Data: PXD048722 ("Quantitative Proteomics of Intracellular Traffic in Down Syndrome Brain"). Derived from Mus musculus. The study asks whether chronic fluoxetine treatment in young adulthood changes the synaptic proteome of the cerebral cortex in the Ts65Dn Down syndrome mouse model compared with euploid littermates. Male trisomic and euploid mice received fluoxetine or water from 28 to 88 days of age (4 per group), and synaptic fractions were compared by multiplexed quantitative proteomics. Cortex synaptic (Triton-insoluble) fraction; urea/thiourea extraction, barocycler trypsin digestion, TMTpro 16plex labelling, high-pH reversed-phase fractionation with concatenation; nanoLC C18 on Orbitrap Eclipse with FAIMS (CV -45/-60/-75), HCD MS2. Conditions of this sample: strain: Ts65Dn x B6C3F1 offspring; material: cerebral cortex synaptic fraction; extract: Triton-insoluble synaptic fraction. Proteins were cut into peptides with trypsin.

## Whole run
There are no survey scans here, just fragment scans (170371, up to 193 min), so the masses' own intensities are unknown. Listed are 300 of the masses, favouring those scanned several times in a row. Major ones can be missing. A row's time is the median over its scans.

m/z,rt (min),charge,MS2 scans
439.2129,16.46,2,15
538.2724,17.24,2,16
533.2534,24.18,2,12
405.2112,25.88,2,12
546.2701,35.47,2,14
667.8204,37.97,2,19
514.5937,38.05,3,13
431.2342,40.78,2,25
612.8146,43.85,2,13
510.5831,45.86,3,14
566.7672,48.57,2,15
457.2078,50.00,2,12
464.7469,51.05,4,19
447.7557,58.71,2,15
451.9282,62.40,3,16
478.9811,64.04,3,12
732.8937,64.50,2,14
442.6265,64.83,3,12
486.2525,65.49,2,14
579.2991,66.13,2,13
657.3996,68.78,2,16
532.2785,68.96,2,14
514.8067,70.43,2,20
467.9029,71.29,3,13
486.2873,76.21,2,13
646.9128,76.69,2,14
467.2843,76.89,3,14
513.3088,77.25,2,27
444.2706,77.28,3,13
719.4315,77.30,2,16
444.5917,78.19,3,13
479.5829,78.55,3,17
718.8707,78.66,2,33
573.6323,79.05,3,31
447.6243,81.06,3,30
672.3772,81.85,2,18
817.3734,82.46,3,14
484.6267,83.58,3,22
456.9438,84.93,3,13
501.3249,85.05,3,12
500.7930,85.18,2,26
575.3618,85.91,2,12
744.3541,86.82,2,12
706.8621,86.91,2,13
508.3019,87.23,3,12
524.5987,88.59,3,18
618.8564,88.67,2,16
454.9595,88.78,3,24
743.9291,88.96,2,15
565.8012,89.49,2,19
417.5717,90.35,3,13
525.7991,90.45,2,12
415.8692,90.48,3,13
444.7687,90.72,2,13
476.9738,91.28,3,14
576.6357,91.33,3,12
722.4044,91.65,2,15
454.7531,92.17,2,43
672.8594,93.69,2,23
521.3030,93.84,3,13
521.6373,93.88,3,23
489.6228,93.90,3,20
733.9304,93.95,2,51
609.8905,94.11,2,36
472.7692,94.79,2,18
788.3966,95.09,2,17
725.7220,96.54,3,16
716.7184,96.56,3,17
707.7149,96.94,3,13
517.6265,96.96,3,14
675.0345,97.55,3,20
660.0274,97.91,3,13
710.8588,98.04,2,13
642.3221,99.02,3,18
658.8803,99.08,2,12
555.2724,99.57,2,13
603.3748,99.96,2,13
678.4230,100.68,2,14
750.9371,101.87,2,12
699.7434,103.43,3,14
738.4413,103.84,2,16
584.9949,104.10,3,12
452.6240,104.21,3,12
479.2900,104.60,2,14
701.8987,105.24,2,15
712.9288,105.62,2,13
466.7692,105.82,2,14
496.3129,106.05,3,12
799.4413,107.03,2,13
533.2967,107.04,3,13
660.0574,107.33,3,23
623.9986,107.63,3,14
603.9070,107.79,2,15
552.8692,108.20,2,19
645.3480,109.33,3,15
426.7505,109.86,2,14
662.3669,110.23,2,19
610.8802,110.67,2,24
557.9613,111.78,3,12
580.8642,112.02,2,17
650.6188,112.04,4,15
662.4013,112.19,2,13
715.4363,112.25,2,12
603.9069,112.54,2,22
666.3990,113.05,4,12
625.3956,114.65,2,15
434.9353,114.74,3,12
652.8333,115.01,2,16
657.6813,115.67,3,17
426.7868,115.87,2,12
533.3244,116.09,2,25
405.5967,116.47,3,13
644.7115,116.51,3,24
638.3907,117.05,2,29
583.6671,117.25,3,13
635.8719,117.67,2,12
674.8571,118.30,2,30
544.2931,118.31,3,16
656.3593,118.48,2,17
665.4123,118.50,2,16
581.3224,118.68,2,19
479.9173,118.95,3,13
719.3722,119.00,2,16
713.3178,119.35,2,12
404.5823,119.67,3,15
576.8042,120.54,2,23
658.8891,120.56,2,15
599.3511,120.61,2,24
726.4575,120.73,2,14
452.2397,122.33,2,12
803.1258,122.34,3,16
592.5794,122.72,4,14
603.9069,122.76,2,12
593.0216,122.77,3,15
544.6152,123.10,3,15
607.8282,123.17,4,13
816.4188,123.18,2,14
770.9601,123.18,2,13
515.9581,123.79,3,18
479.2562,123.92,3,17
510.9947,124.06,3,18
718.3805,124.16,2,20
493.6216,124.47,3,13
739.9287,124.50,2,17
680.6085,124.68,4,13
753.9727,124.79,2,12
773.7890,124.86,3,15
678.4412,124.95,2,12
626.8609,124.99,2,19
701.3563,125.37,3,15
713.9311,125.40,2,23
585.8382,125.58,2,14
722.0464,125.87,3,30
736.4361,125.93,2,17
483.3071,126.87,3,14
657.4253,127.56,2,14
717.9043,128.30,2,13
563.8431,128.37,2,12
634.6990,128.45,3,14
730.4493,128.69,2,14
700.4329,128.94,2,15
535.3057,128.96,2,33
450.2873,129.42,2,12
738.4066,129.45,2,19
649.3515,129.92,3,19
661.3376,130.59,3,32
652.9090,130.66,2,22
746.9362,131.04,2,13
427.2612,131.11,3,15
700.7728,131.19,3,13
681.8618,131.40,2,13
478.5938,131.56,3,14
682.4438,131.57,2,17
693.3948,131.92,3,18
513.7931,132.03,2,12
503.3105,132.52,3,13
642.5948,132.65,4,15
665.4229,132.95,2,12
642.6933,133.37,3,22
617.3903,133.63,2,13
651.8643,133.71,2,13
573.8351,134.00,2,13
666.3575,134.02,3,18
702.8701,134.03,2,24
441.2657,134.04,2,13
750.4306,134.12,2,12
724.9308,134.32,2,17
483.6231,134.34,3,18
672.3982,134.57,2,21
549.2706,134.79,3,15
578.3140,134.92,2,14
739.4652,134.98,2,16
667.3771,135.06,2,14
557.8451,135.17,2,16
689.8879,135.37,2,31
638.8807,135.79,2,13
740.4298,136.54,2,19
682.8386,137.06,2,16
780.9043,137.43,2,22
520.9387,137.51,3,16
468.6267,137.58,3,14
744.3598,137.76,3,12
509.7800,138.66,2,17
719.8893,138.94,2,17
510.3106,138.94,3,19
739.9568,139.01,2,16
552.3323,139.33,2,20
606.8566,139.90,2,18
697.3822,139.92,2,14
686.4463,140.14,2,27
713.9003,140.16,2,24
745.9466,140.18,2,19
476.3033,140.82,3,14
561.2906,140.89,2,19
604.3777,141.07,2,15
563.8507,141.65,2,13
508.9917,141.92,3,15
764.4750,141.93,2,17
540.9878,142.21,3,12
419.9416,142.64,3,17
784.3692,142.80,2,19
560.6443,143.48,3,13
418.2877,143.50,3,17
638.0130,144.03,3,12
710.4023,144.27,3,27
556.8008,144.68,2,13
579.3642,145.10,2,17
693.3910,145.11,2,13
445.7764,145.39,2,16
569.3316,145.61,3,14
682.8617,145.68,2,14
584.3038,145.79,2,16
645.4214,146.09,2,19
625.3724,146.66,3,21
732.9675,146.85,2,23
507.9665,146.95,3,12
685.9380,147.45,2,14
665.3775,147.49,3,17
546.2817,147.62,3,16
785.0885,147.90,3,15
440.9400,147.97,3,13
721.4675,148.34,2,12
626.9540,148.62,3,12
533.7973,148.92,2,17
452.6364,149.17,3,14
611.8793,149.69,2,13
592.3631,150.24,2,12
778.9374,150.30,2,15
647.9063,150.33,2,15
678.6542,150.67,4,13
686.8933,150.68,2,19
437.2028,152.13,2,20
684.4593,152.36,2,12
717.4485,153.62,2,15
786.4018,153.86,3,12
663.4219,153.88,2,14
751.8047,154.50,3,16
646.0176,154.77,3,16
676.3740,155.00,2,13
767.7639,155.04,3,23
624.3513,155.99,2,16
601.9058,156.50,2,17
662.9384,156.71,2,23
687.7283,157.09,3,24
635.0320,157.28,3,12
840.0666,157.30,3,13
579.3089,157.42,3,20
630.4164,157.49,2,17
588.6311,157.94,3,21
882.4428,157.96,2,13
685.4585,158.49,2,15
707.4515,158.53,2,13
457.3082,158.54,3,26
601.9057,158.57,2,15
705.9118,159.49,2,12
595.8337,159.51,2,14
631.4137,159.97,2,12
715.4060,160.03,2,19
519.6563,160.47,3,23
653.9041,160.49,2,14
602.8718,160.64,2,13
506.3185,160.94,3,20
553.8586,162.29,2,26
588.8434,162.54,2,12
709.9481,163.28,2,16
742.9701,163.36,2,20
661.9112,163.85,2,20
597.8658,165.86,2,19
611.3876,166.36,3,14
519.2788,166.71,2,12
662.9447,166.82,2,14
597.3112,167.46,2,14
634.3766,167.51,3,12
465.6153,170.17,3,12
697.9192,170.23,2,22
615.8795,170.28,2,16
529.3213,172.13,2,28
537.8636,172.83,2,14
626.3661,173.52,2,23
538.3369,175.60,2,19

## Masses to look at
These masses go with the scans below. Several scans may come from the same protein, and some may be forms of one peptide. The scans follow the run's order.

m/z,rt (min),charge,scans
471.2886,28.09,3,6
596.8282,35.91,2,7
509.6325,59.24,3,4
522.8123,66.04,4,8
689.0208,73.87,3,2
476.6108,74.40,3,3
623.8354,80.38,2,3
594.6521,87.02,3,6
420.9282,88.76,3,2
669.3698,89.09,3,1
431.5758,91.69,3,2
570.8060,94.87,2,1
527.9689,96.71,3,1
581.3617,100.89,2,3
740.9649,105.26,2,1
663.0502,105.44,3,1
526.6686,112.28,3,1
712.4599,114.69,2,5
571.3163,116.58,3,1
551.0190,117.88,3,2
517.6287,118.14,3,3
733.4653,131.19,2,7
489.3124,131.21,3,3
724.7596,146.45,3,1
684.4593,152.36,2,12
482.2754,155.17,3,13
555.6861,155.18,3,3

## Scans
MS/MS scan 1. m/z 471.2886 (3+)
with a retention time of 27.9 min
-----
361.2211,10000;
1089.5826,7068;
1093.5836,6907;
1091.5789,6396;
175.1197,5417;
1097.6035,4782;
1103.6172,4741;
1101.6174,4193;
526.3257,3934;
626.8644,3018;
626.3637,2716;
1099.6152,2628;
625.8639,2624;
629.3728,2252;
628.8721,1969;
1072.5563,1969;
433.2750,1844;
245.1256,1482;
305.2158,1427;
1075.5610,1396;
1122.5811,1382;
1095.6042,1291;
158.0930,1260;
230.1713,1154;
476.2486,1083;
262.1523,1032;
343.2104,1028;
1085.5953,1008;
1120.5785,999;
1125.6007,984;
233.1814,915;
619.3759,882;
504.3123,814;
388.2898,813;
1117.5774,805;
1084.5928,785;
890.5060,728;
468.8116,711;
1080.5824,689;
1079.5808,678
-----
Sequence: [+304.2071]-QAK[+304.2071]DVSR
Chance of being right: 0.99
Fragment ions: y3 361.2211 | y1 175.1197 | b4++ 526.3257 | b1 433.2750 | y2-NH3 245.1256 | cleaved tag 305.2158 | y1-NH3 158.0930 | y4 476.2486 | y2 262.1523 | y3-H2O 343.2104 | b6++ 619.3759 | b2 504.3123 | b3++ 468.8116

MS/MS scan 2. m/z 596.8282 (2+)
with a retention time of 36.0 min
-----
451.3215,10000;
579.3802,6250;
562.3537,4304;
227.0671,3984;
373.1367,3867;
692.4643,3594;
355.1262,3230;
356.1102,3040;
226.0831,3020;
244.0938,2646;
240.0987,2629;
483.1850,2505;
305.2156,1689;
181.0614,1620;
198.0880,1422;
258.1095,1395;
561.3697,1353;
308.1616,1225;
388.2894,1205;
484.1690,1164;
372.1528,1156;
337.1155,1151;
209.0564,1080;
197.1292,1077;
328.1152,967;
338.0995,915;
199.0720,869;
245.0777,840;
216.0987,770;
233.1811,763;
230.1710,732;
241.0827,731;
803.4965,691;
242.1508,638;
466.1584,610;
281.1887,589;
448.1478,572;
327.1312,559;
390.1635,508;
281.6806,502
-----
Sequence: QDEQLQK[+304.2071]
Chance of being right: 0.99
Fragment ions: y1 451.3215 | y2 579.3802 | y2-NH3 562.3537 | b2-NH3 227.0671 | b3 373.1367 | y3 692.4643 | b3-H2O 355.1262 | b3-NH3 356.1102 | b2-H2O 226.0831 | b2 244.0938 | internal EQ-H2O 240.0987 | b4-H2O 483.1850 | cleaved tag 305.2156 | internal EQ 258.1095 | y2-H2O 561.3697 | b4-NH3 484.1690 | internal DE 245.0777 | a2 216.0987 | y4-NH3 803.4965 | internal QL 242.1508

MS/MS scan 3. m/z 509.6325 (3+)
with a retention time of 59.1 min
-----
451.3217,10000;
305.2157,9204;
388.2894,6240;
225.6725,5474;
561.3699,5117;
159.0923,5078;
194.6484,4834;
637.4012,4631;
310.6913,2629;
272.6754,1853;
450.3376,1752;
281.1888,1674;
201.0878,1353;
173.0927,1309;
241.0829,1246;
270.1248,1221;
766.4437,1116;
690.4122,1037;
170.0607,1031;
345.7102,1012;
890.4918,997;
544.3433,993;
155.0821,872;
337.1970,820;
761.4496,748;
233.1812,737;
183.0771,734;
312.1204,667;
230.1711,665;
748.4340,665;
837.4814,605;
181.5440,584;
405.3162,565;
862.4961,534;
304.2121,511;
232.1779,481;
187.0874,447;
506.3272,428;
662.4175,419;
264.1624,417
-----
Sequence: K[+304.2071]QEAEWK[+304.2071]
Chance of being right: 0.75
Alternatives: [+304.2071]-KQEAEWK[+304.2071] [0.05]
Fragment ions (best match): y1 451.3217 | cleaved tag 305.2157 | b2 561.3699 | Imm-W 159.0923 | y2 637.4012 | y2-NH3++ 310.6913 | b2-NH3++ 272.6754 | b2++ 281.1888 | internal EA 201.0878 | internal EA-CO 173.0927 | y3 766.4437 | b3 690.4122 | b3++ 345.7102 | b5 890.4918 | b2-NH3 544.3433 | b3-NH3++ 337.1970 | b4 761.4496 | internal EA-H2O 183.0771 | y3-H2O 748.4340 | y4 837.4814 | a1 405.3162 | a5 862.4961 | a3 662.4175

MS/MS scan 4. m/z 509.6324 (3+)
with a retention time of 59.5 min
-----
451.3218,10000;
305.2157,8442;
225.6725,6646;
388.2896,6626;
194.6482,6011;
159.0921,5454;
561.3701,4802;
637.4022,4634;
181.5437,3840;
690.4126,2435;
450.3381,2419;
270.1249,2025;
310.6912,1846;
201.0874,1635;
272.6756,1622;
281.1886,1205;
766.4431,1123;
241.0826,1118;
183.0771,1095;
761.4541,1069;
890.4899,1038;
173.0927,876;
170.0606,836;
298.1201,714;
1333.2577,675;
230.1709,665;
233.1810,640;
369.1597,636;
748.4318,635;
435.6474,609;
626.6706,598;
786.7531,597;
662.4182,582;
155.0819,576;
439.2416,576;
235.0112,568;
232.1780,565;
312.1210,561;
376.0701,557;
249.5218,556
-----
Sequence: K[+304.2071]QEAEWK[+304.2071]
Chance of being right: 0.80
Fragment ions: y1 451.3218 | cleaved tag 305.2157 | Imm-W 159.0921 | b2 561.3701 | y2 637.4022 | b3 690.4126 | y2-NH3++ 310.6912 | internal EA 201.0874 | b2-NH3++ 272.6756 | b2++ 281.1886 | y3 766.4431 | internal EA-H2O 183.0771 | b4 761.4541 | b5 890.4899 | internal EA-CO 173.0927 | y3-H2O 748.4318 | a3 662.4182

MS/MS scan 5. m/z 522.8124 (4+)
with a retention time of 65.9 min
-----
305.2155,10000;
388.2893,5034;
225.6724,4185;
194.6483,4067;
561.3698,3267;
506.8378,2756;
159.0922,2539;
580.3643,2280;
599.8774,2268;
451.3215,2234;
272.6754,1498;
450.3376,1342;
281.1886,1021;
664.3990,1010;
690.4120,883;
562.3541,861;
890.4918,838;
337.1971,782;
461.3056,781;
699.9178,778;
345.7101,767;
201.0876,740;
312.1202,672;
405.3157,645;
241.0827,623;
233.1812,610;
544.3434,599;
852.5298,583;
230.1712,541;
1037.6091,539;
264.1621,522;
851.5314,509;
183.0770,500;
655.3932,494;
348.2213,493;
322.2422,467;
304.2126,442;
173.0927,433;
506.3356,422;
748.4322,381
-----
Sequence: K[+304.2071]QEAEWK[+304.2071]EK[+304.2071]
Chance of being right: 0.85
Alternatives: [+304.2071]-KQEAEWK[+304.2071]EK[+304.2071] [0.10]
Fragment ions (best match): cleaved tag 305.2155 | b2 561.3698 | y3++ 506.8378 | Imm-W 159.0922 | y2 580.3643 | y4++ 599.8774 | y1 451.3215 | b2-NH3++ 272.6754 | b2++ 281.1886 | y5++ 664.3990 | b3 690.4120 | y2-H2O 562.3541 | b5 890.4918 | b3-NH3++ 337.1971 | y6++ 699.9178 | b3++ 345.7101 | internal EA 201.0876 | a1 405.3157 | b2-NH3 544.3434 | internal EA-H2O 183.0770 | y5-H2O++ 655.3932 | internal EA-CO 173.0927 | internal EWK[+304.2071] 748.4322

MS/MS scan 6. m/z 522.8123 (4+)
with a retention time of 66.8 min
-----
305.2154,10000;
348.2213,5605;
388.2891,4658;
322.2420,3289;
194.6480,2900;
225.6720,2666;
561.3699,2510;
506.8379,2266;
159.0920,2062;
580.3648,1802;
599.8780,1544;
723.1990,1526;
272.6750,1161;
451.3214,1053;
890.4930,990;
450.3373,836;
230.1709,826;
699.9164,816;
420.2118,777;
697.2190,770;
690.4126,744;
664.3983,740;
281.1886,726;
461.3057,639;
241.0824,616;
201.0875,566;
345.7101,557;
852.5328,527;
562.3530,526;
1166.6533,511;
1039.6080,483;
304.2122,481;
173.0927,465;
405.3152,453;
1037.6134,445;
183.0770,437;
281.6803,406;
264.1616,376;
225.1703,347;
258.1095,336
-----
The same precursor as scan 5. Recurring here: that scan's b3++, b5, y1, y2, y3++, y4++, y5++ and y6++.
Sequence: K[+304.2071]QEAEWK[+304.2071]EK[+304.2071]
Chance of being right: 0.95
Fragment ions: cleaved tag 305.2154 | b2 561.3699 | y3++ 506.8379 | Imm-W 159.0920 | y2 580.3648 | y4++ 599.8780 | b2-NH3++ 272.6750 | y1 451.3214 | b5 890.4930 | y6++ 699.9164 | b3 690.4126 | y5++ 664.3983 | b2++ 281.1886 | b3++ 345.7101 | y2-H2O 562.3530 | a1 405.3152 | y2-H2O++ 281.6803

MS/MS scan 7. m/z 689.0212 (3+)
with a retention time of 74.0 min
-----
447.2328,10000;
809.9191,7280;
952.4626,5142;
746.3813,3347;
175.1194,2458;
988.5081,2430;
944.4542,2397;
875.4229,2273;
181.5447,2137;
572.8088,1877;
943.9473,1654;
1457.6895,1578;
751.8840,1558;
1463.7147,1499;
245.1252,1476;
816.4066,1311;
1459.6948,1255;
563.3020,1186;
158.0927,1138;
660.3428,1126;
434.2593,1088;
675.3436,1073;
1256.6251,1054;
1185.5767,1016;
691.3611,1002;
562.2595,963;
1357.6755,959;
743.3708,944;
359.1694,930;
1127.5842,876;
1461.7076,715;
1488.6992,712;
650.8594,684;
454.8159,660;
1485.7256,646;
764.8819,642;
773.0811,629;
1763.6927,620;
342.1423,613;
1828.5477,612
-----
Sequence: [+304.2071]-EEQTERLEALDANSR
Chance of being right: 0.99
Fragment ions: y4 447.2328 | b11++ 809.9191 | y7 746.3813 | y1 175.1194 | y9 988.5081 | y8 875.4229 | y10++ 572.8088 | y13++ 751.8840 | y2-NH3 245.1252 | y14++ 816.4066 | b2 563.3020 | y1-NH3 158.0927 | b8++ 660.3428 | b1 434.2593 | y6 675.3436 | y11-NH3 1256.6251 | b3 691.3611 | y5 562.2595 | y12-NH3 1357.6755 | y13-NH3++ 743.3708 | y3-NH3 359.1694 | y10-NH3 1127.5842 | y13-NH3 1485.7256

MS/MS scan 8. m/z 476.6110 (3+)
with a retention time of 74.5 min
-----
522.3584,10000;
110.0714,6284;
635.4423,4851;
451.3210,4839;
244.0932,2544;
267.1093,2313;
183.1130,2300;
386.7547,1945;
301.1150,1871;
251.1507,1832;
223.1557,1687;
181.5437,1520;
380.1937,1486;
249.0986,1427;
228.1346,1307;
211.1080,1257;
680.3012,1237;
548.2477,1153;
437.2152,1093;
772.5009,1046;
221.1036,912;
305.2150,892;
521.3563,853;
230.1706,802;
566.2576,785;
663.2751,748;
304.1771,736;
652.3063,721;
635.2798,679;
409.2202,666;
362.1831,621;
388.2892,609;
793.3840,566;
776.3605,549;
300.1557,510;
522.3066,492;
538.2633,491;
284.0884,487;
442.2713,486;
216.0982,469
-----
Sequence: INEGLEHLAK[+304.2071]
Chance of being right: 0.99
Fragment ions: y2 522.3584 | Imm-H 110.0714 | y3 635.4423 | y1 451.3210 | internal NE 244.0932 | internal EH 267.1093 | y4++ 386.7547 | internal NEG 301.1150 | internal HL 251.1507 | internal HL-CO 223.1557 | internal LEH 380.1937 | internal EH-H2O 249.0986 | b2 228.1346 | b2-NH3 211.1080 | internal GLEH 437.2152 | y4 772.5009 | cleaved tag 305.2150 | internal LEH-H2O 362.1831 | b7 793.3840 | b7-NH3 776.3605 | internal EGL 300.1557 | y5-H2O++ 442.2713 | internal NE-CO 216.0982

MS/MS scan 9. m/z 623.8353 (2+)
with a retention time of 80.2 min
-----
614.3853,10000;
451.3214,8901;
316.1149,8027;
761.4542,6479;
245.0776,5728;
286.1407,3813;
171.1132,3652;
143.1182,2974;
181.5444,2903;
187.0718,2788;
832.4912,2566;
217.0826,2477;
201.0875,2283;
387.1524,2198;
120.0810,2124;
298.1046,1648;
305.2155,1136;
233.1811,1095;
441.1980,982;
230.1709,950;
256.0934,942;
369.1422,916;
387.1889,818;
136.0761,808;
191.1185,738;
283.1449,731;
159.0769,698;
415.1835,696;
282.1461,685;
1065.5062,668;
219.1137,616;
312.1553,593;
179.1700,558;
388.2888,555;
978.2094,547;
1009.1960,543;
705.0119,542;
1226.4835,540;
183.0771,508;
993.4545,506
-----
Sequence: VADEAFYK[+304.2071]
Chance of being right: 0.99
Fragment ions: y2 614.3853 | y1 451.3214 | internal ADE 316.1149 | y3 761.4542 | internal DE 245.0776 | b3 286.1407 | b2 171.1132 | a2 143.1182 | internal AD 187.0718 | y4 832.4912 | internal DE-CO 217.0826 | internal EA 201.0875 | internal ADEA 387.1524 | Imm-F 120.0810 | internal ADE-H2O 298.1046 | cleaved tag 305.2155 | a4 387.1889 | Imm-Y 136.0761 | internal AF-CO 191.1185 | internal AD-CO 159.0769 | b4 415.1835 | internal AF 219.1137 | internal EA-H2O 183.0771

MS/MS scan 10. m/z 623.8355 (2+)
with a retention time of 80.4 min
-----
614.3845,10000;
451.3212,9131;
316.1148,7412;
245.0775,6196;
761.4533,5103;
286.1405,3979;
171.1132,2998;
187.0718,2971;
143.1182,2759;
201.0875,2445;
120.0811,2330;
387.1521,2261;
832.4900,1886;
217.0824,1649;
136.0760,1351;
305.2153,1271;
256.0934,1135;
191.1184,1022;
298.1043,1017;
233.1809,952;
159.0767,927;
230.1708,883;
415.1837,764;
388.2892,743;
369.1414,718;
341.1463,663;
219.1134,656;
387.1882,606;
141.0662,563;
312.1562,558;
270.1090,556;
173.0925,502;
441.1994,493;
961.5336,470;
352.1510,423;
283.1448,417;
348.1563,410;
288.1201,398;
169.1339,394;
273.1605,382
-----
The same precursor as scan 9 and at about the same time. Recurring here: that scan's b2, b3, b4, y1, y2, y3 and y4.
Sequence: VADEAFYK[+304.2071]
Chance of being right: 0.99
Fragment ions: y2 614.3845 | y1 451.3212 | internal ADE 316.1148 | internal DE 245.0775 | y3 761.4533 | b3 286.1405 | b2 171.1132 | internal AD 187.0718 | a2 143.1182 | internal EA 201.0875 | Imm-F 120.0811 | internal ADEA 387.1521 | y4 832.4900 | internal DE-CO 217.0824 | Imm-Y 136.0760 | cleaved tag 305.2153 | internal AF-CO 191.1184 | internal ADE-H2O 298.1043 | internal AD-CO 159.0767 | b4 415.1837 | internal AF 219.1134 | a4 387.1882 | internal EA-CO 173.0925 | y5 961.5336 | internal EAF 348.1563

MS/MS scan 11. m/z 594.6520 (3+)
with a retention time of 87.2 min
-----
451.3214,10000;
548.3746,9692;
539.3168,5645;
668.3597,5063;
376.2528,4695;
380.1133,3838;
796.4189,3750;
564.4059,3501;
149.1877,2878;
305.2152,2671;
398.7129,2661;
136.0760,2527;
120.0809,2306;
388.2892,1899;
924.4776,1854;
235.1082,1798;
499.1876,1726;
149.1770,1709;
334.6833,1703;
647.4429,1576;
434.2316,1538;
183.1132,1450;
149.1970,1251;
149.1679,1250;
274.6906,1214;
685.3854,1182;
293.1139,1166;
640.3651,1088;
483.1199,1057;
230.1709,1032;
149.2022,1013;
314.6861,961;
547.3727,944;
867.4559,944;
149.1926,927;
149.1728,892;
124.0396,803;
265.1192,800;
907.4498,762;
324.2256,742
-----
Sequence: [+304.2071]-AYEQAGM[+15.9949]M[+15.9949]LK[+304.2071]
Chance of being right: 0.99
Fragment ions: y1 451.3214 | b2 539.3168 | b3 668.3597 | b1 376.2528 | b4 796.4189 | y2 564.4059 | cleaved tag 305.2152 | Imm-Y 136.0760 | b6 924.4776 | y3-CH4SO 647.4429 | internal YE 293.1139 | a3 640.3651 | b5 867.4559 | internal YE-CO 265.1192 | b6-NH3 907.4498

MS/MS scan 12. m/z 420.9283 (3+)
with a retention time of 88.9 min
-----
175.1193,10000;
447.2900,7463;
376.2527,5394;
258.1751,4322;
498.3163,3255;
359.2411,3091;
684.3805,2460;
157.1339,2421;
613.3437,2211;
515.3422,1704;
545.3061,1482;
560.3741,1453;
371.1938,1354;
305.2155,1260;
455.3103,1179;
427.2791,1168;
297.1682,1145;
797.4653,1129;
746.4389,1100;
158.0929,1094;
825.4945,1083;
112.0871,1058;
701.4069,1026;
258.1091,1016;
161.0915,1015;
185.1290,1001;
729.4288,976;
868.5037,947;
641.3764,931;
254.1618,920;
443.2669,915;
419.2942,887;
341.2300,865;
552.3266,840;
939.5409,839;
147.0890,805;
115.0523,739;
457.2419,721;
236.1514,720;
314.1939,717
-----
Sequence: [+304.2071]-AALADALRR
Chance of being right: 0.85
Fragment ions: y1 175.1193 | b2 447.2900 | b1 376.2527 | y4++ 258.1751 | y4-NH3 498.3163 | y6-NH3 684.3805 | internal AL-CO 157.1339 | y5-NH3 613.3437 | y4 515.3422 | b3 560.3741 | internal ALAD 371.1938 | cleaved tag 305.2155 | y3-NH3 427.2791 | y7-NH3 797.4653 | b5 746.4389 | y1-NH3 158.0929 | Imm-R-NH3 112.0871 | y6 701.4069 | internal ADA 258.1091 | internal AL 185.1290 | y8-NH3 868.5037 | y8++ 443.2669 | a2 419.2942 | internal ALR 341.2300 | y2-NH3 314.1939

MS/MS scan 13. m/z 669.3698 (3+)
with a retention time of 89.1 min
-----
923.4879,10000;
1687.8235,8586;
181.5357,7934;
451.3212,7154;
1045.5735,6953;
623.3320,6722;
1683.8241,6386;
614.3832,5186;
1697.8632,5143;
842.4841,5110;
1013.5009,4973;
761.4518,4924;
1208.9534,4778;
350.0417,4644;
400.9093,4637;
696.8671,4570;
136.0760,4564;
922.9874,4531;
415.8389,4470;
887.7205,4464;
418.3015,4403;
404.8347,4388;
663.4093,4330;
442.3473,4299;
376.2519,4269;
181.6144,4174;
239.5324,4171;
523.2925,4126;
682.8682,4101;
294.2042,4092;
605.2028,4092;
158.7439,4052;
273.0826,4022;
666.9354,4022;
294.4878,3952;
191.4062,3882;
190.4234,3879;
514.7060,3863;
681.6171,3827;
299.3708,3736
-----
Compared with scan 10, this peptide measures about 759.43 Da heavier. The peaks in common include scan 10's y1, y2 and y3. Moved by the same mass: that scan's b3 to 1045.5735 (b7 here).
Sequence: [+304.2071]-ANNRVADEAFYK[+304.2071]
Chance of being right: 0.90
Fragment ions: y1 451.3212 | b7 1045.5735 | b9++ 623.3320 | y2 614.3832 | b5-NH3 842.4841 | y3 761.4518 | b10++ 696.8671 | Imm-Y 136.0760 | b1 376.2519 | b7++ 523.2925

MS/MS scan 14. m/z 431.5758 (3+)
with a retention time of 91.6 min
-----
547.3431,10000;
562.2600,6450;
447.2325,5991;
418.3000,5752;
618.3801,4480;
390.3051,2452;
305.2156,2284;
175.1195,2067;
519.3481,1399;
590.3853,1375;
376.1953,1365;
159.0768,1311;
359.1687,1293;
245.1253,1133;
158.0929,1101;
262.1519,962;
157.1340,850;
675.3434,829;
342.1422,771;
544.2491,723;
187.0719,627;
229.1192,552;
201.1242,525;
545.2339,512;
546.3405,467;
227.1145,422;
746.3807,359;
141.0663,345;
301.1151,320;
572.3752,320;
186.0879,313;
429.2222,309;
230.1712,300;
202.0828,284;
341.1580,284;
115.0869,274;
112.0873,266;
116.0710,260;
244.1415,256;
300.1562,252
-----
Compared with scan 7, the neutral mass is about 772.34 Da lighter. The peaks in common include that scan's y1, y4, y5, y6 and y7.
Sequence: [+304.2071]-LEALDANSR
Chance of being right: 0.99
Fragment ions: b2 547.3431 | y5 562.2600 | y4 447.2325 | b1 418.3000 | b3 618.3801 | a1 390.3051 | cleaved tag 305.2156 | y1 175.1195 | a2 519.3481 | a3 590.3853 | y3 376.1953 | internal DA-CO 159.0768 | y3-NH3 359.1687 | y2-NH3 245.1253 | y1-NH3 158.0929 | y2 262.1519 | y6 675.3434 | y5-H2O 544.2491 | internal DA 187.0719 | internal LD 229.1192 | internal LD-CO 201.1242 | y5-NH3 545.2339 | y7 746.3807 | internal DAN 301.1151 | internal AN 186.0879 | y4-H2O 429.2222 | internal NS 202.0828 | Imm-R-NH3 112.0873 | y2-H2O 244.1415 | internal ALD 300.1562

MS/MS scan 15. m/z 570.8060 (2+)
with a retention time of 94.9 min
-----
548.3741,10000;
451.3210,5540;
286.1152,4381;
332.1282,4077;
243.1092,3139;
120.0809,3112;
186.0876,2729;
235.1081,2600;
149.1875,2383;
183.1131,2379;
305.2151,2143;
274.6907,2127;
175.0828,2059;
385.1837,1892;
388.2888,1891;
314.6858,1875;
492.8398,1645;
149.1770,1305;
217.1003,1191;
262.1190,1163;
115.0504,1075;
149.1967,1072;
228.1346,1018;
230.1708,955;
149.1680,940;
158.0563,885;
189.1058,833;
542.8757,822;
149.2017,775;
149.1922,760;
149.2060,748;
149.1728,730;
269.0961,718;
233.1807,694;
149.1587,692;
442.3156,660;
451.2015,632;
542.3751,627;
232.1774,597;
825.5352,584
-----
Sequence: LCDFNPK[+304.2071]
Chance of being right: 0.90
Fragment ions: y2 548.3741 | y1 451.3210 | b3 332.1282 | Imm-F 120.0809 | cleaved tag 305.2151 | b2 217.1003 | a2 189.1058

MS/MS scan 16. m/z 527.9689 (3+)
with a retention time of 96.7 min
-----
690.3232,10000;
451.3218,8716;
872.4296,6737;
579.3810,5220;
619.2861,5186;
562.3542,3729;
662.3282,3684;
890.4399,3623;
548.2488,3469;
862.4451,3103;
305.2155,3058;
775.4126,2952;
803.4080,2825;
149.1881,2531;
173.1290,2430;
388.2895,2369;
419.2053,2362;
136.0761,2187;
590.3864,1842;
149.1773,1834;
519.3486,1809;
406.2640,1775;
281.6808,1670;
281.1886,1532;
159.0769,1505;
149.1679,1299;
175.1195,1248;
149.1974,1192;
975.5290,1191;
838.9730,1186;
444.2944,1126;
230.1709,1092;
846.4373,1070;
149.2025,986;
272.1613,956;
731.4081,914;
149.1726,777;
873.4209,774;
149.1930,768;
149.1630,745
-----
Sequence: RFDEAALSIQK[+304.2071]
Chance of being right: 0.99
Fragment ions: b6 690.3232 | y1 451.3218 | b8-H2O 872.4296 | y2 579.3810 | b5 619.2861 | y2-NH3 562.3542 | a6 662.3282 | b8 890.4399 | b4 548.2488 | a8 862.4451 | cleaved tag 305.2155 | a7 775.4126 | b7 803.4080 | b3 419.2053 | y2-NH3++ 281.6808 | internal ALS 272.1613 | b8-NH3 873.4209

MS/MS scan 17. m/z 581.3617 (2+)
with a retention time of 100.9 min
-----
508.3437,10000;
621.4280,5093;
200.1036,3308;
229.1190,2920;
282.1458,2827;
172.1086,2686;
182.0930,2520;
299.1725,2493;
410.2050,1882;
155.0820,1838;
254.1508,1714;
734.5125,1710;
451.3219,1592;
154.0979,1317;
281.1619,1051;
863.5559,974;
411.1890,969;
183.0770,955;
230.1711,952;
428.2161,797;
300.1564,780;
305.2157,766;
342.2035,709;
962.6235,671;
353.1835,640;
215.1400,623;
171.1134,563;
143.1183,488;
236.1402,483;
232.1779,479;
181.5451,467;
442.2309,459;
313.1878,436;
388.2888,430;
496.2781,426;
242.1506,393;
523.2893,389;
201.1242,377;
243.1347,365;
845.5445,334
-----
Sequence: QAVELLGK[+304.2071]
Chance of being right: 0.99
Fragment ions: y2 508.3437 | y3 621.4280 | b2 200.1036 | internal VE 229.1190 | b3-NH3 282.1458 | a2 172.1086 | b2-H2O 182.0930 | b3 299.1725 | b4-H2O 410.2050 | y4 734.5125 | y1 451.3219 | b3-H2O 281.1619 | y5 863.5559 | b4-NH3 411.1890 | b2-NH3 183.0770 | b4 428.2161 | internal AVE 300.1564 | cleaved tag 305.2157 | internal VEL 342.2035 | y6 962.6235 | internal EL-CO 215.1400 | internal AV 171.1134 | internal AV-CO 143.1183 | b5-H2O 523.2893 | internal VE-CO 201.1242 | internal EL 243.1347 | y5-H2O 845.5445

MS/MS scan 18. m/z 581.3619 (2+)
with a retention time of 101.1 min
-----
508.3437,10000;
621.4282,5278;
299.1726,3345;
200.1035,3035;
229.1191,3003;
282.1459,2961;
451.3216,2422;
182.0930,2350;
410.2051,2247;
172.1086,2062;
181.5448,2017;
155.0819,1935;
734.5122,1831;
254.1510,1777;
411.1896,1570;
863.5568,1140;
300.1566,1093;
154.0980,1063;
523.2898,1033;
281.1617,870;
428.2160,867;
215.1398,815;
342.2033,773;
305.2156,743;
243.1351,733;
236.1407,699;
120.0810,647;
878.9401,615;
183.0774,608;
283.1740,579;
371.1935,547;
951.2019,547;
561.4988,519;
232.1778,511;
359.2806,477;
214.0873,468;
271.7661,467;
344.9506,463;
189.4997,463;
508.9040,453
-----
The same precursor as scan 17 and at about the same time. Recurring here: that scan's b2, b3, b4, y1, y2, y3, y4 and y5.
Sequence: QAVELLGK[+304.2071]
Chance of being right: 0.99
Fragment ions: y2 508.3437 | y3 621.4282 | b3 299.1726 | b2 200.1035 | internal VE 229.1191 | b3-NH3 282.1459 | y1 451.3216 | b2-H2O 182.0930 | b4-H2O 410.2051 | a2 172.1086 | y4 734.5122 | b4-NH3 411.1896 | y5 863.5568 | internal AVE 300.1566 | b5-H2O 523.2898 | b3-H2O 281.1617 | b4 428.2160 | internal EL-CO 215.1398 | internal VEL 342.2033 | cleaved tag 305.2156 | internal EL 243.1351 | b2-NH3 183.0774

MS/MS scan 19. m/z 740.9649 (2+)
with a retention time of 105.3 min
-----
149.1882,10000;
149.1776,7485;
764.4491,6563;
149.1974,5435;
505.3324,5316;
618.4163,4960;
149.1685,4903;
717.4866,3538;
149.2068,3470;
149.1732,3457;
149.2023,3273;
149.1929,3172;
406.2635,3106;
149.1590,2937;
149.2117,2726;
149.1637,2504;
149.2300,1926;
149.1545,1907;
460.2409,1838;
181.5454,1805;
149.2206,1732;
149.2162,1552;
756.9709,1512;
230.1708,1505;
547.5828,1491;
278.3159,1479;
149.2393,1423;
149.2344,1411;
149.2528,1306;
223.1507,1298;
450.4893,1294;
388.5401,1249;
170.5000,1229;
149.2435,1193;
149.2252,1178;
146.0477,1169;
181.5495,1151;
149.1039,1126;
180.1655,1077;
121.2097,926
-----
Sequence: [+304.2071]-TVIVPSEK[+304.2071]
Chance of being right: 0.98
Fragment ions: y4 764.4491 | b2 505.3324 | b3 618.4163 | b4 717.4866 | b1 406.2635

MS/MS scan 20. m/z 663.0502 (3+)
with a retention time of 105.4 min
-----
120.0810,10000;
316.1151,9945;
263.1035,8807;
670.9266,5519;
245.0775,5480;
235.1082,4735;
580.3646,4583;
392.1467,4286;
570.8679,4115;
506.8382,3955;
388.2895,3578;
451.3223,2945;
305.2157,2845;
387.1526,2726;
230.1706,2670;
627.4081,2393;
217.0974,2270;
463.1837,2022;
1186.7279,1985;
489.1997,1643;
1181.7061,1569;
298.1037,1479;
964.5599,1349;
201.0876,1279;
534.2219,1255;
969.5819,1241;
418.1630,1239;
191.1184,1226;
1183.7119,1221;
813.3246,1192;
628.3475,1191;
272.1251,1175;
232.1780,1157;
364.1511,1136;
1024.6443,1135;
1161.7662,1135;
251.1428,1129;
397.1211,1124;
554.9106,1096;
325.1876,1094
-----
Sequence: FDEAALSIQK[+304.2071]EK[+304.2071]
Chance of being right: 0.99
Fragment ions: Imm-F 120.0810 | internal DEA 316.1151 | b2 263.1035 | y6++ 670.9266 | internal DE 245.0775 | a2 235.1082 | y2 580.3646 | b3 392.1467 | y4++ 570.8679 | y3++ 506.8382 | y1 451.3223 | cleaved tag 305.2157 | internal DEAA 387.1526 | y5++ 627.4081 | b4 463.1837 | internal DEA-H2O 298.1037 | internal EA 201.0876 | b5 534.2219 | internal EAA 272.1251 | a3 364.1511

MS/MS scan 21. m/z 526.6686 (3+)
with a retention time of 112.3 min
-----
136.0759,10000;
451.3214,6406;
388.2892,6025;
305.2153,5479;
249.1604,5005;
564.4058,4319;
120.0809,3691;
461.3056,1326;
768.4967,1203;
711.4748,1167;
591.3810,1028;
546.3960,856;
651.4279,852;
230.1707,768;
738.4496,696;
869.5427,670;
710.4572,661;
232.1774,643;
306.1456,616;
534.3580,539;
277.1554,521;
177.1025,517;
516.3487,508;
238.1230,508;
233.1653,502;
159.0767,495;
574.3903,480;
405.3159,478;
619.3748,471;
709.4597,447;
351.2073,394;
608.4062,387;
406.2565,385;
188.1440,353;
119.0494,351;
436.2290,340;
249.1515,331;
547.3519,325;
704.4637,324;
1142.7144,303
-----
Sequence: YLK[+304.2071]TGFLK[+304.2071]
Chance of being right: 0.99
Fragment ions: Imm-Y 136.0759 | y1 451.3214 | cleaved tag 305.2153 | a2 249.1604 | y2 564.4058 | Imm-F 120.0809 | y4 768.4967 | y3 711.4748 | internal K[+304.2071]TG 591.3810 | y2-H2O 546.3960 | y6++ 651.4279 | internal K[+304.2071]TGF 738.4496 | y5 869.5427 | internal TGF 306.1456 | internal K[+304.2071]T 534.3580 | b2 277.1554 | internal K[+304.2071]T-H2O 516.3487 | internal TG 159.0767 | b3 709.4597 | internal LK[+304.2071]TG 704.4637

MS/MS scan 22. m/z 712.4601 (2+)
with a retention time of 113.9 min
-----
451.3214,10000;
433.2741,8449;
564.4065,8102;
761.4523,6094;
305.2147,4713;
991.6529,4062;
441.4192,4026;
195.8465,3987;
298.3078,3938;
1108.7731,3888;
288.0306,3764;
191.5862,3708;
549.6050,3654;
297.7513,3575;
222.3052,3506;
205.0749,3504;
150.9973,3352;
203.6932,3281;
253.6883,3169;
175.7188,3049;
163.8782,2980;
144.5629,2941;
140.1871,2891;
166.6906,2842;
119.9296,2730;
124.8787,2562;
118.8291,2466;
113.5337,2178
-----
Sequence: [+304.2071]-QISQVLK[+304.2071]
Chance of being right: 0.90
Fragment ions: y1 451.3214 | b1 433.2741 | y2 564.4065 | b4 761.4523 | cleaved tag 305.2147 | y6 991.6529

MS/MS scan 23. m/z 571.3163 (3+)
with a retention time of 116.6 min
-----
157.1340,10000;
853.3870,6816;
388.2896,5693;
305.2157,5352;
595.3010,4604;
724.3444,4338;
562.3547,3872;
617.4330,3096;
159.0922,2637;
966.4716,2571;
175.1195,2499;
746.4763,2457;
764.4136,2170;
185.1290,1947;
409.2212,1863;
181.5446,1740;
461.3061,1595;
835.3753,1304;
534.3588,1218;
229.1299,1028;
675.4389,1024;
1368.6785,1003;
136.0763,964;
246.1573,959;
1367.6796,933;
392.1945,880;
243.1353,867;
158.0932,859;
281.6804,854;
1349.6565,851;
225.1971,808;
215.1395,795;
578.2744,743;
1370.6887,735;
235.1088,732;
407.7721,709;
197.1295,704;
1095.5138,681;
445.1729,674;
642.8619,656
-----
Sequence: AIK[+304.2071]ELEEWYAR
Chance of being right: 0.99
Fragment ions: a2 157.1340 | y6 853.3870 | cleaved tag 305.2157 | y4 595.3010 | y5 724.3444 | internal K[+304.2071]E 562.3547 | b3 617.4330 | Imm-W 159.0922 | y7 966.4716 | y1 175.1195 | b4 746.4763 | y9++ 764.4136 | b2 185.1290 | y3 409.2212 | y6-H2O 835.3753 | internal K[+304.2071]E-CO 534.3588 | y2-NH3 229.1299 | internal IK[+304.2071]E 675.4389 | Imm-Y 136.0763 | y2 246.1573 | y3-NH3 392.1945 | internal EL 243.1353 | y1-NH3 158.0932 | internal EL-CO 215.1395 | y4-NH3 578.2744 | internal YA 235.1088 | y8 1095.5138 | internal EEW 445.1729

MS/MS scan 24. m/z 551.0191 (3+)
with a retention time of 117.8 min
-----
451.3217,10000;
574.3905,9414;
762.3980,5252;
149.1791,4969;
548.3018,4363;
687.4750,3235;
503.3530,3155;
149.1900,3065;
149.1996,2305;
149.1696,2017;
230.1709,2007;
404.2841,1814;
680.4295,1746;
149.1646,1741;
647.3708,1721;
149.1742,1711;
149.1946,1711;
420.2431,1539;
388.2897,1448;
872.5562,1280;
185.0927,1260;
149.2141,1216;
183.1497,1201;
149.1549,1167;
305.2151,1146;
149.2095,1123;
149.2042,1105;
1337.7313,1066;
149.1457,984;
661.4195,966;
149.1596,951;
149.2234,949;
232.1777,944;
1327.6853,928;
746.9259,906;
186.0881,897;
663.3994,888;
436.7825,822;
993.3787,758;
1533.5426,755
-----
Sequence: [+304.2071]-VVAIQGVQTK[+304.2071]
Chance of being right: 0.95
Fragment ions: y1 451.3217 | b3 574.3905 | b4 687.4750 | b2 503.3530 | b1 404.2841 | y3 680.4295 | b6 872.5562 | cleaved tag 305.2151 | y3-NH3 663.3994

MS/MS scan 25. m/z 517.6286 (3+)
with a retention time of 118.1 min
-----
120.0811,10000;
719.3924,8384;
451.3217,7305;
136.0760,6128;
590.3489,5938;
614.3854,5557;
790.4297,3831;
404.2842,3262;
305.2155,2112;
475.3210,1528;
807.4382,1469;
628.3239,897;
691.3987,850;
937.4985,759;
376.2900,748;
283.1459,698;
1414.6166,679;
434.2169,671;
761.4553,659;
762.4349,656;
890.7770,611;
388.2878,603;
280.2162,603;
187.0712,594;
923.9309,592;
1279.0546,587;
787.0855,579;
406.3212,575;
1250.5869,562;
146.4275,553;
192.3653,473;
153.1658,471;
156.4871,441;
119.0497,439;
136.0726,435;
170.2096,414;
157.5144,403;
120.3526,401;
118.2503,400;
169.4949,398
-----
Compared with scan 10, the neutral mass is about 304.21 Da heavier. Shared peaks include scan 10's y1, y2 and y3. Shifted by that mass: scan 10's b2 to 475.3210, b3 to 590.3489, b4 to 719.3924.
Sequence: [+304.2071]-VADEAFYK[+304.2071]
Chance of being right: 0.99
Fragment ions: Imm-F 120.0811 | b4 719.3924 | y1 451.3217 | Imm-Y 136.0760 | b3 590.3489 | y2 614.3854 | b5 790.4297 | b1 404.2842 | cleaved tag 305.2155 | b2 475.3210 | a4 691.3987 | b6 937.4985 | a1 376.2900 | y3 761.4553 | a5 762.4349 | internal AD 187.0712

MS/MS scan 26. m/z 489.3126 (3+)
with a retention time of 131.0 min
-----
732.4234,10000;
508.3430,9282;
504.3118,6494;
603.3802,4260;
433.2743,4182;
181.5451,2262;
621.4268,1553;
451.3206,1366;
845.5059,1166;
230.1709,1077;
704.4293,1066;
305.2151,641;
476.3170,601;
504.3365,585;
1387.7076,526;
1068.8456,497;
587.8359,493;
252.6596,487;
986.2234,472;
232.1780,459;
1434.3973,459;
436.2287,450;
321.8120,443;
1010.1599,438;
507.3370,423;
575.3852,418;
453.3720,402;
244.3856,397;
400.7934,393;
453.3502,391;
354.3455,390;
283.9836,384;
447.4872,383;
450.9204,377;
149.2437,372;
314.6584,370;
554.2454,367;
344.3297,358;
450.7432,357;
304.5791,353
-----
Against scan 18, this peptide measures about 304.21 Da heavier. Recurring here: scan 18's y1, y2 and y3. Moved by the same mass: that scan's b2 to 504.3118, b3 to 603.3802, b4 to 732.4234.
Sequence: [+304.2071]-QAVELLGK[+304.2071]
Chance of being right: 0.99
Fragment ions: b4 732.4234 | y2 508.3430 | b2 504.3118 | b3 603.3802 | b1 433.2743 | y3 621.4268 | y1 451.3206 | b5 845.5059 | a4 704.4293 | cleaved tag 305.2151 | a2 476.3170 | a3 575.3852

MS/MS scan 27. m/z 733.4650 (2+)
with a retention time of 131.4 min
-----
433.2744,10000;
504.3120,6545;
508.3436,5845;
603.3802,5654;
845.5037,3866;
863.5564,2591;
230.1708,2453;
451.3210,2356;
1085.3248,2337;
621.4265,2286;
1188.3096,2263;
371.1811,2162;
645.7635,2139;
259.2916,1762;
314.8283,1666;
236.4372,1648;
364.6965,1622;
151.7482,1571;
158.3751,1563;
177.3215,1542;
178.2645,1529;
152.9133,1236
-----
The same neutral mass as scan 26, at another charge and at about the same time. Recurring here: scan 26's b1, b2, b3, b5, y1, y2 and y3.
Sequence: [+304.2071]-QAVELLGK[+304.2071]
Chance of being right: 0.99
Fragment ions: b1 433.2744 | b2 504.3120 | y2 508.3436 | b3 603.3802 | b5 845.5037 | y5 863.5564 | y1 451.3210 | y3 621.4265

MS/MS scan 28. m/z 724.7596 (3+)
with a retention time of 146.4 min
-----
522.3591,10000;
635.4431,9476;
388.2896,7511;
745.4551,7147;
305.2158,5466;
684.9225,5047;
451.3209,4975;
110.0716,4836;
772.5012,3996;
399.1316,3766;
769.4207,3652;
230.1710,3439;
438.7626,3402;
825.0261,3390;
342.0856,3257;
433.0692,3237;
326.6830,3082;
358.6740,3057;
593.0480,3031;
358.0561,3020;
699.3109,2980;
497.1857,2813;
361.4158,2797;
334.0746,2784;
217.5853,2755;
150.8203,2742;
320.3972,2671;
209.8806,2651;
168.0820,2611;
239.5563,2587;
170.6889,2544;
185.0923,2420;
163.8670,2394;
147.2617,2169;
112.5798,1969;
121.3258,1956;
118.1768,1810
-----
Against scan 8, this peptide measures about 744.45 Da heavier. Shared peaks include scan 8's y1, y2, y3 and y4.
Sequence: [+42.0106]-AAQK[+304.2071]INEGLEHLAK[+304.2071]
Chance of being right: 0.90
Fragment ions: y2 522.3591 | y3 635.4431 | b4 745.4551 | cleaved tag 305.2158 | y1 451.3209 | Imm-H 110.0716 | y4 772.5012 | b11++ 769.4207 | b2 185.0923

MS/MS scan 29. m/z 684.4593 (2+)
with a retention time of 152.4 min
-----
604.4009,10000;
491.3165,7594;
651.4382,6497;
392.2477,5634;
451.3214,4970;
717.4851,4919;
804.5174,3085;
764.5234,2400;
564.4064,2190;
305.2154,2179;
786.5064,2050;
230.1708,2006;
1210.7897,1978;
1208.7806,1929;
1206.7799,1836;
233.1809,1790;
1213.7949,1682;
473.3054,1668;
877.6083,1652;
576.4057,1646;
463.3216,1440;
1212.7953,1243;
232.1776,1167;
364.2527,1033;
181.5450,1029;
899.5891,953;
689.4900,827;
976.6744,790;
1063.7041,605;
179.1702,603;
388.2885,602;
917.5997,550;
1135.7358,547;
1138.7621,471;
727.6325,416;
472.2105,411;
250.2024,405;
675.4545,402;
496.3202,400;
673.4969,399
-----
Sequence: [+304.2071]-SVLISLK[+304.2071]
Chance of being right: 0.98
Fragment ions: b3 604.4009 | b2 491.3165 | y3 651.4382 | b1 392.2477 | y1 451.3214 | b4 717.4851 | b5 804.5174 | y4 764.5234 | y2 564.4064 | cleaved tag 305.2154 | b5-H2O 786.5064 | b2-H2O 473.3054 | y5 877.6083 | a3 576.4057 | a2 463.3216 | a1 364.2527 | b6-H2O 899.5891 | a4 689.4900 | y6 976.6744 | b6 917.5997 | parent-H2O++ 675.4545

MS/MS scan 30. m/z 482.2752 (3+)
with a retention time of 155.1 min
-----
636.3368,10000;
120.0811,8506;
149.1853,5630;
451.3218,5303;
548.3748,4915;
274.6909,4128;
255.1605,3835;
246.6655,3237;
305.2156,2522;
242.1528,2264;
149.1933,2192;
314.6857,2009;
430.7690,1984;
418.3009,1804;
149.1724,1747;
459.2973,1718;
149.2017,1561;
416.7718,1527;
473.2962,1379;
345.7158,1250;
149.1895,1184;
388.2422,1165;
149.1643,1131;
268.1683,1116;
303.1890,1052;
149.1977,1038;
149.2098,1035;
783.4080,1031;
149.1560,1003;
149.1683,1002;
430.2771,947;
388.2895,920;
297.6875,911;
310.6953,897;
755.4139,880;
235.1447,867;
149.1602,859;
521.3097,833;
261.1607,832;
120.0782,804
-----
Against scan 15, the neutral mass is about 304.21 Da heavier. Recurring here: scan 15's y1 and y2. Shifted by that mass: that scan's b2 to 521.3097, b3 to 636.3368.
Sequence: [+304.2071]-LCDFNPK[+304.2071]
Chance of being right: 0.99
Fragment ions: b3 636.3368 | Imm-F 120.0811 | y1 451.3218 | y2 548.3748 | y2++ 274.6909 | cleaved tag 305.2156 | b1 418.3009 | b4 783.4080 | a4 755.4139 | b2 521.3097

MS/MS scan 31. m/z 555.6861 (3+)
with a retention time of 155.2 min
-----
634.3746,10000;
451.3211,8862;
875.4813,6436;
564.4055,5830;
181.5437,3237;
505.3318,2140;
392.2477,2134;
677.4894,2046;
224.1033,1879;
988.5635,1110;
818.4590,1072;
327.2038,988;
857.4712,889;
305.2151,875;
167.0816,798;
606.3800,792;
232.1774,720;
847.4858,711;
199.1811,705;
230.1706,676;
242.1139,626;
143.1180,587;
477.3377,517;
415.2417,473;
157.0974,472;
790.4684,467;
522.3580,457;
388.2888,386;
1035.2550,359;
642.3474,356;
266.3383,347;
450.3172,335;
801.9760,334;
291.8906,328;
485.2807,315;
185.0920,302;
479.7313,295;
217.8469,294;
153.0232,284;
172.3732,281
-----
Sequence: [+304.2071]-SLEPSGILLK[+304.2071]
Chance of being right: 0.99
Fragment ions: b3 634.3746 | y1 451.3211 | b6 875.4813 | y2 564.4055 | b2 505.3318 | b1 392.2477 | y3 677.4894 | internal PSG-H2O 224.1033 | b7 988.5635 | b5 818.4590 | b6-H2O 857.4712 | cleaved tag 305.2151 | internal PS-H2O 167.0816 | a3 606.3800 | a6 847.4858 | internal PSG 242.1139 | a2 477.3377 | internal PS-CO 157.0974 | a5 790.4684 | internal PS 185.0920

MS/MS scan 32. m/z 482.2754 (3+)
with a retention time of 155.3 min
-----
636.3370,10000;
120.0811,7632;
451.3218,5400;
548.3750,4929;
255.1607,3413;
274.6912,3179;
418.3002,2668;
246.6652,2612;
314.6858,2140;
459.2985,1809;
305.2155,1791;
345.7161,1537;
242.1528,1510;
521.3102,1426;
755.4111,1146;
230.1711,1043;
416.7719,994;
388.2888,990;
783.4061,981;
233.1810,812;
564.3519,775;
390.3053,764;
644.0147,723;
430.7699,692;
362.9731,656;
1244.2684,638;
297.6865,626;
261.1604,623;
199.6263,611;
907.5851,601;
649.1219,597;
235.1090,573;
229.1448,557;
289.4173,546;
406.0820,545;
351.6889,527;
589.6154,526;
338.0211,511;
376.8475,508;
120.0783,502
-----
The same precursor as scan 30 and at about the same time. Shared peaks include that scan's b1, b2, b3, b4, y1, y2 and y2++.
Sequence: [+304.2071]-LCDFNPK[+304.2071]
Chance of being right: 0.99
Fragment ions: b3 636.3370 | Imm-F 120.0811 | y1 451.3218 | y2 548.3750 | y2++ 274.6912 | b1 418.3002 | cleaved tag 305.2155 | b2 521.3102 | a4 755.4111 | b4 783.4061 | a1 390.3053

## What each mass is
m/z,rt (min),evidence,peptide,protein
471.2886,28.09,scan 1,[+304.2071]-QAK[+304.2071]DVSR,Clta
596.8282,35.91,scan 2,QDEQLQK[+304.2071],Clta
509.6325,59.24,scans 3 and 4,K[+304.2071]QEAEWK[+304.2071] (uncertain),"Clta, if the peptide is right"
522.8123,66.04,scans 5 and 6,K[+304.2071]QEAEWK[+304.2071]EK[+304.2071],Clta
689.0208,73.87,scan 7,[+304.2071]-EEQTERLEALDANSR,Clta
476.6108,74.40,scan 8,INEGLEHLAK[+304.2071],Napg
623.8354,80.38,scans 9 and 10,VADEAFYK[+304.2071],Clta
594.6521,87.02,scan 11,[+304.2071]-AYEQAGM[+15.9949]M[+15.9949]LK[+304.2071],Napg
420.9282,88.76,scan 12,[+304.2071]-AALADALRR,Eml2
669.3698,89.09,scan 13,[+304.2071]-ANNRVADEAFYK[+304.2071],Clta
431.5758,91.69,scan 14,[+304.2071]-LEALDANSR,Clta
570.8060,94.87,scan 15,LCDFNPK[+304.2071],Clta (or a close relative)
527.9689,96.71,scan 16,RFDEAALSIQK[+304.2071],Napg
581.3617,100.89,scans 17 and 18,QAVELLGK[+304.2071],Napg
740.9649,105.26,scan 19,[+304.2071]-TVIVPSEK[+304.2071],Arhgap21
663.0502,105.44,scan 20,FDEAALSIQK[+304.2071]EK[+304.2071],Napg
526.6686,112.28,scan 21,YLK[+304.2071]TGFLK[+304.2071],Napg
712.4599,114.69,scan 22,[+304.2071]-QISQVLK[+304.2071],Arhgap35
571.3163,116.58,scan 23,AIK[+304.2071]ELEEWYAR,Clta
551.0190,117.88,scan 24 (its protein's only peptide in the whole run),[+304.2071]-VVAIQGVQTK[+304.2071],Fgf13 (rests on one peptide)
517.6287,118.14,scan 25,[+304.2071]-VADEAFYK[+304.2071],Clta
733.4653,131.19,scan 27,[+304.2071]-QAVELLGK[+304.2071],Napg
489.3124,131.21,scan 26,[+304.2071]-QAVELLGK[+304.2071],Napg
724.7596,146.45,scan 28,[+42.0106]-AAQK[+304.2071]INEGLEHLAK[+304.2071],Napg
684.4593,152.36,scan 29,[+304.2071]-SVLISLK[+304.2071],Clta (or a close relative)
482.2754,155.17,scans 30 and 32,[+304.2071]-LCDFNPK[+304.2071],Clta (or a close relative)
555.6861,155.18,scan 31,[+304.2071]-SLEPSGILLK[+304.2071],Arhgap21

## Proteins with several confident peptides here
- Scans 1, 2, 5, 6, 7, 9, 10, 13, 14, 15, 23, 25, 29, 30 and 32: 10 peptides of Clathrin light chain A (Clta, O08585). These scans cover residues 114-155, 158-169, 204-210, 214-220 and 223-229 of its 235 residues. 2 of the peptides could also come from a close relative. Scans 3 and 4 may belong here too.
- Scans 8, 11, 16, 17, 18, 20, 21, 26, 27 and 28: 7 peptides of Gamma-soluble NSF attachment protein (Napg, Q9CWZ7). These scans cover residues 2-15, 19-26, 77-86, 152-159 and 169-181 of its 312 residues.
- Scans 19 and 31: 2 peptides of Rho GTPase-activating protein 21 (Arhgap21, Q6DFV3). These scans cover residues 269-276 and 333-342 of its 1945 residues.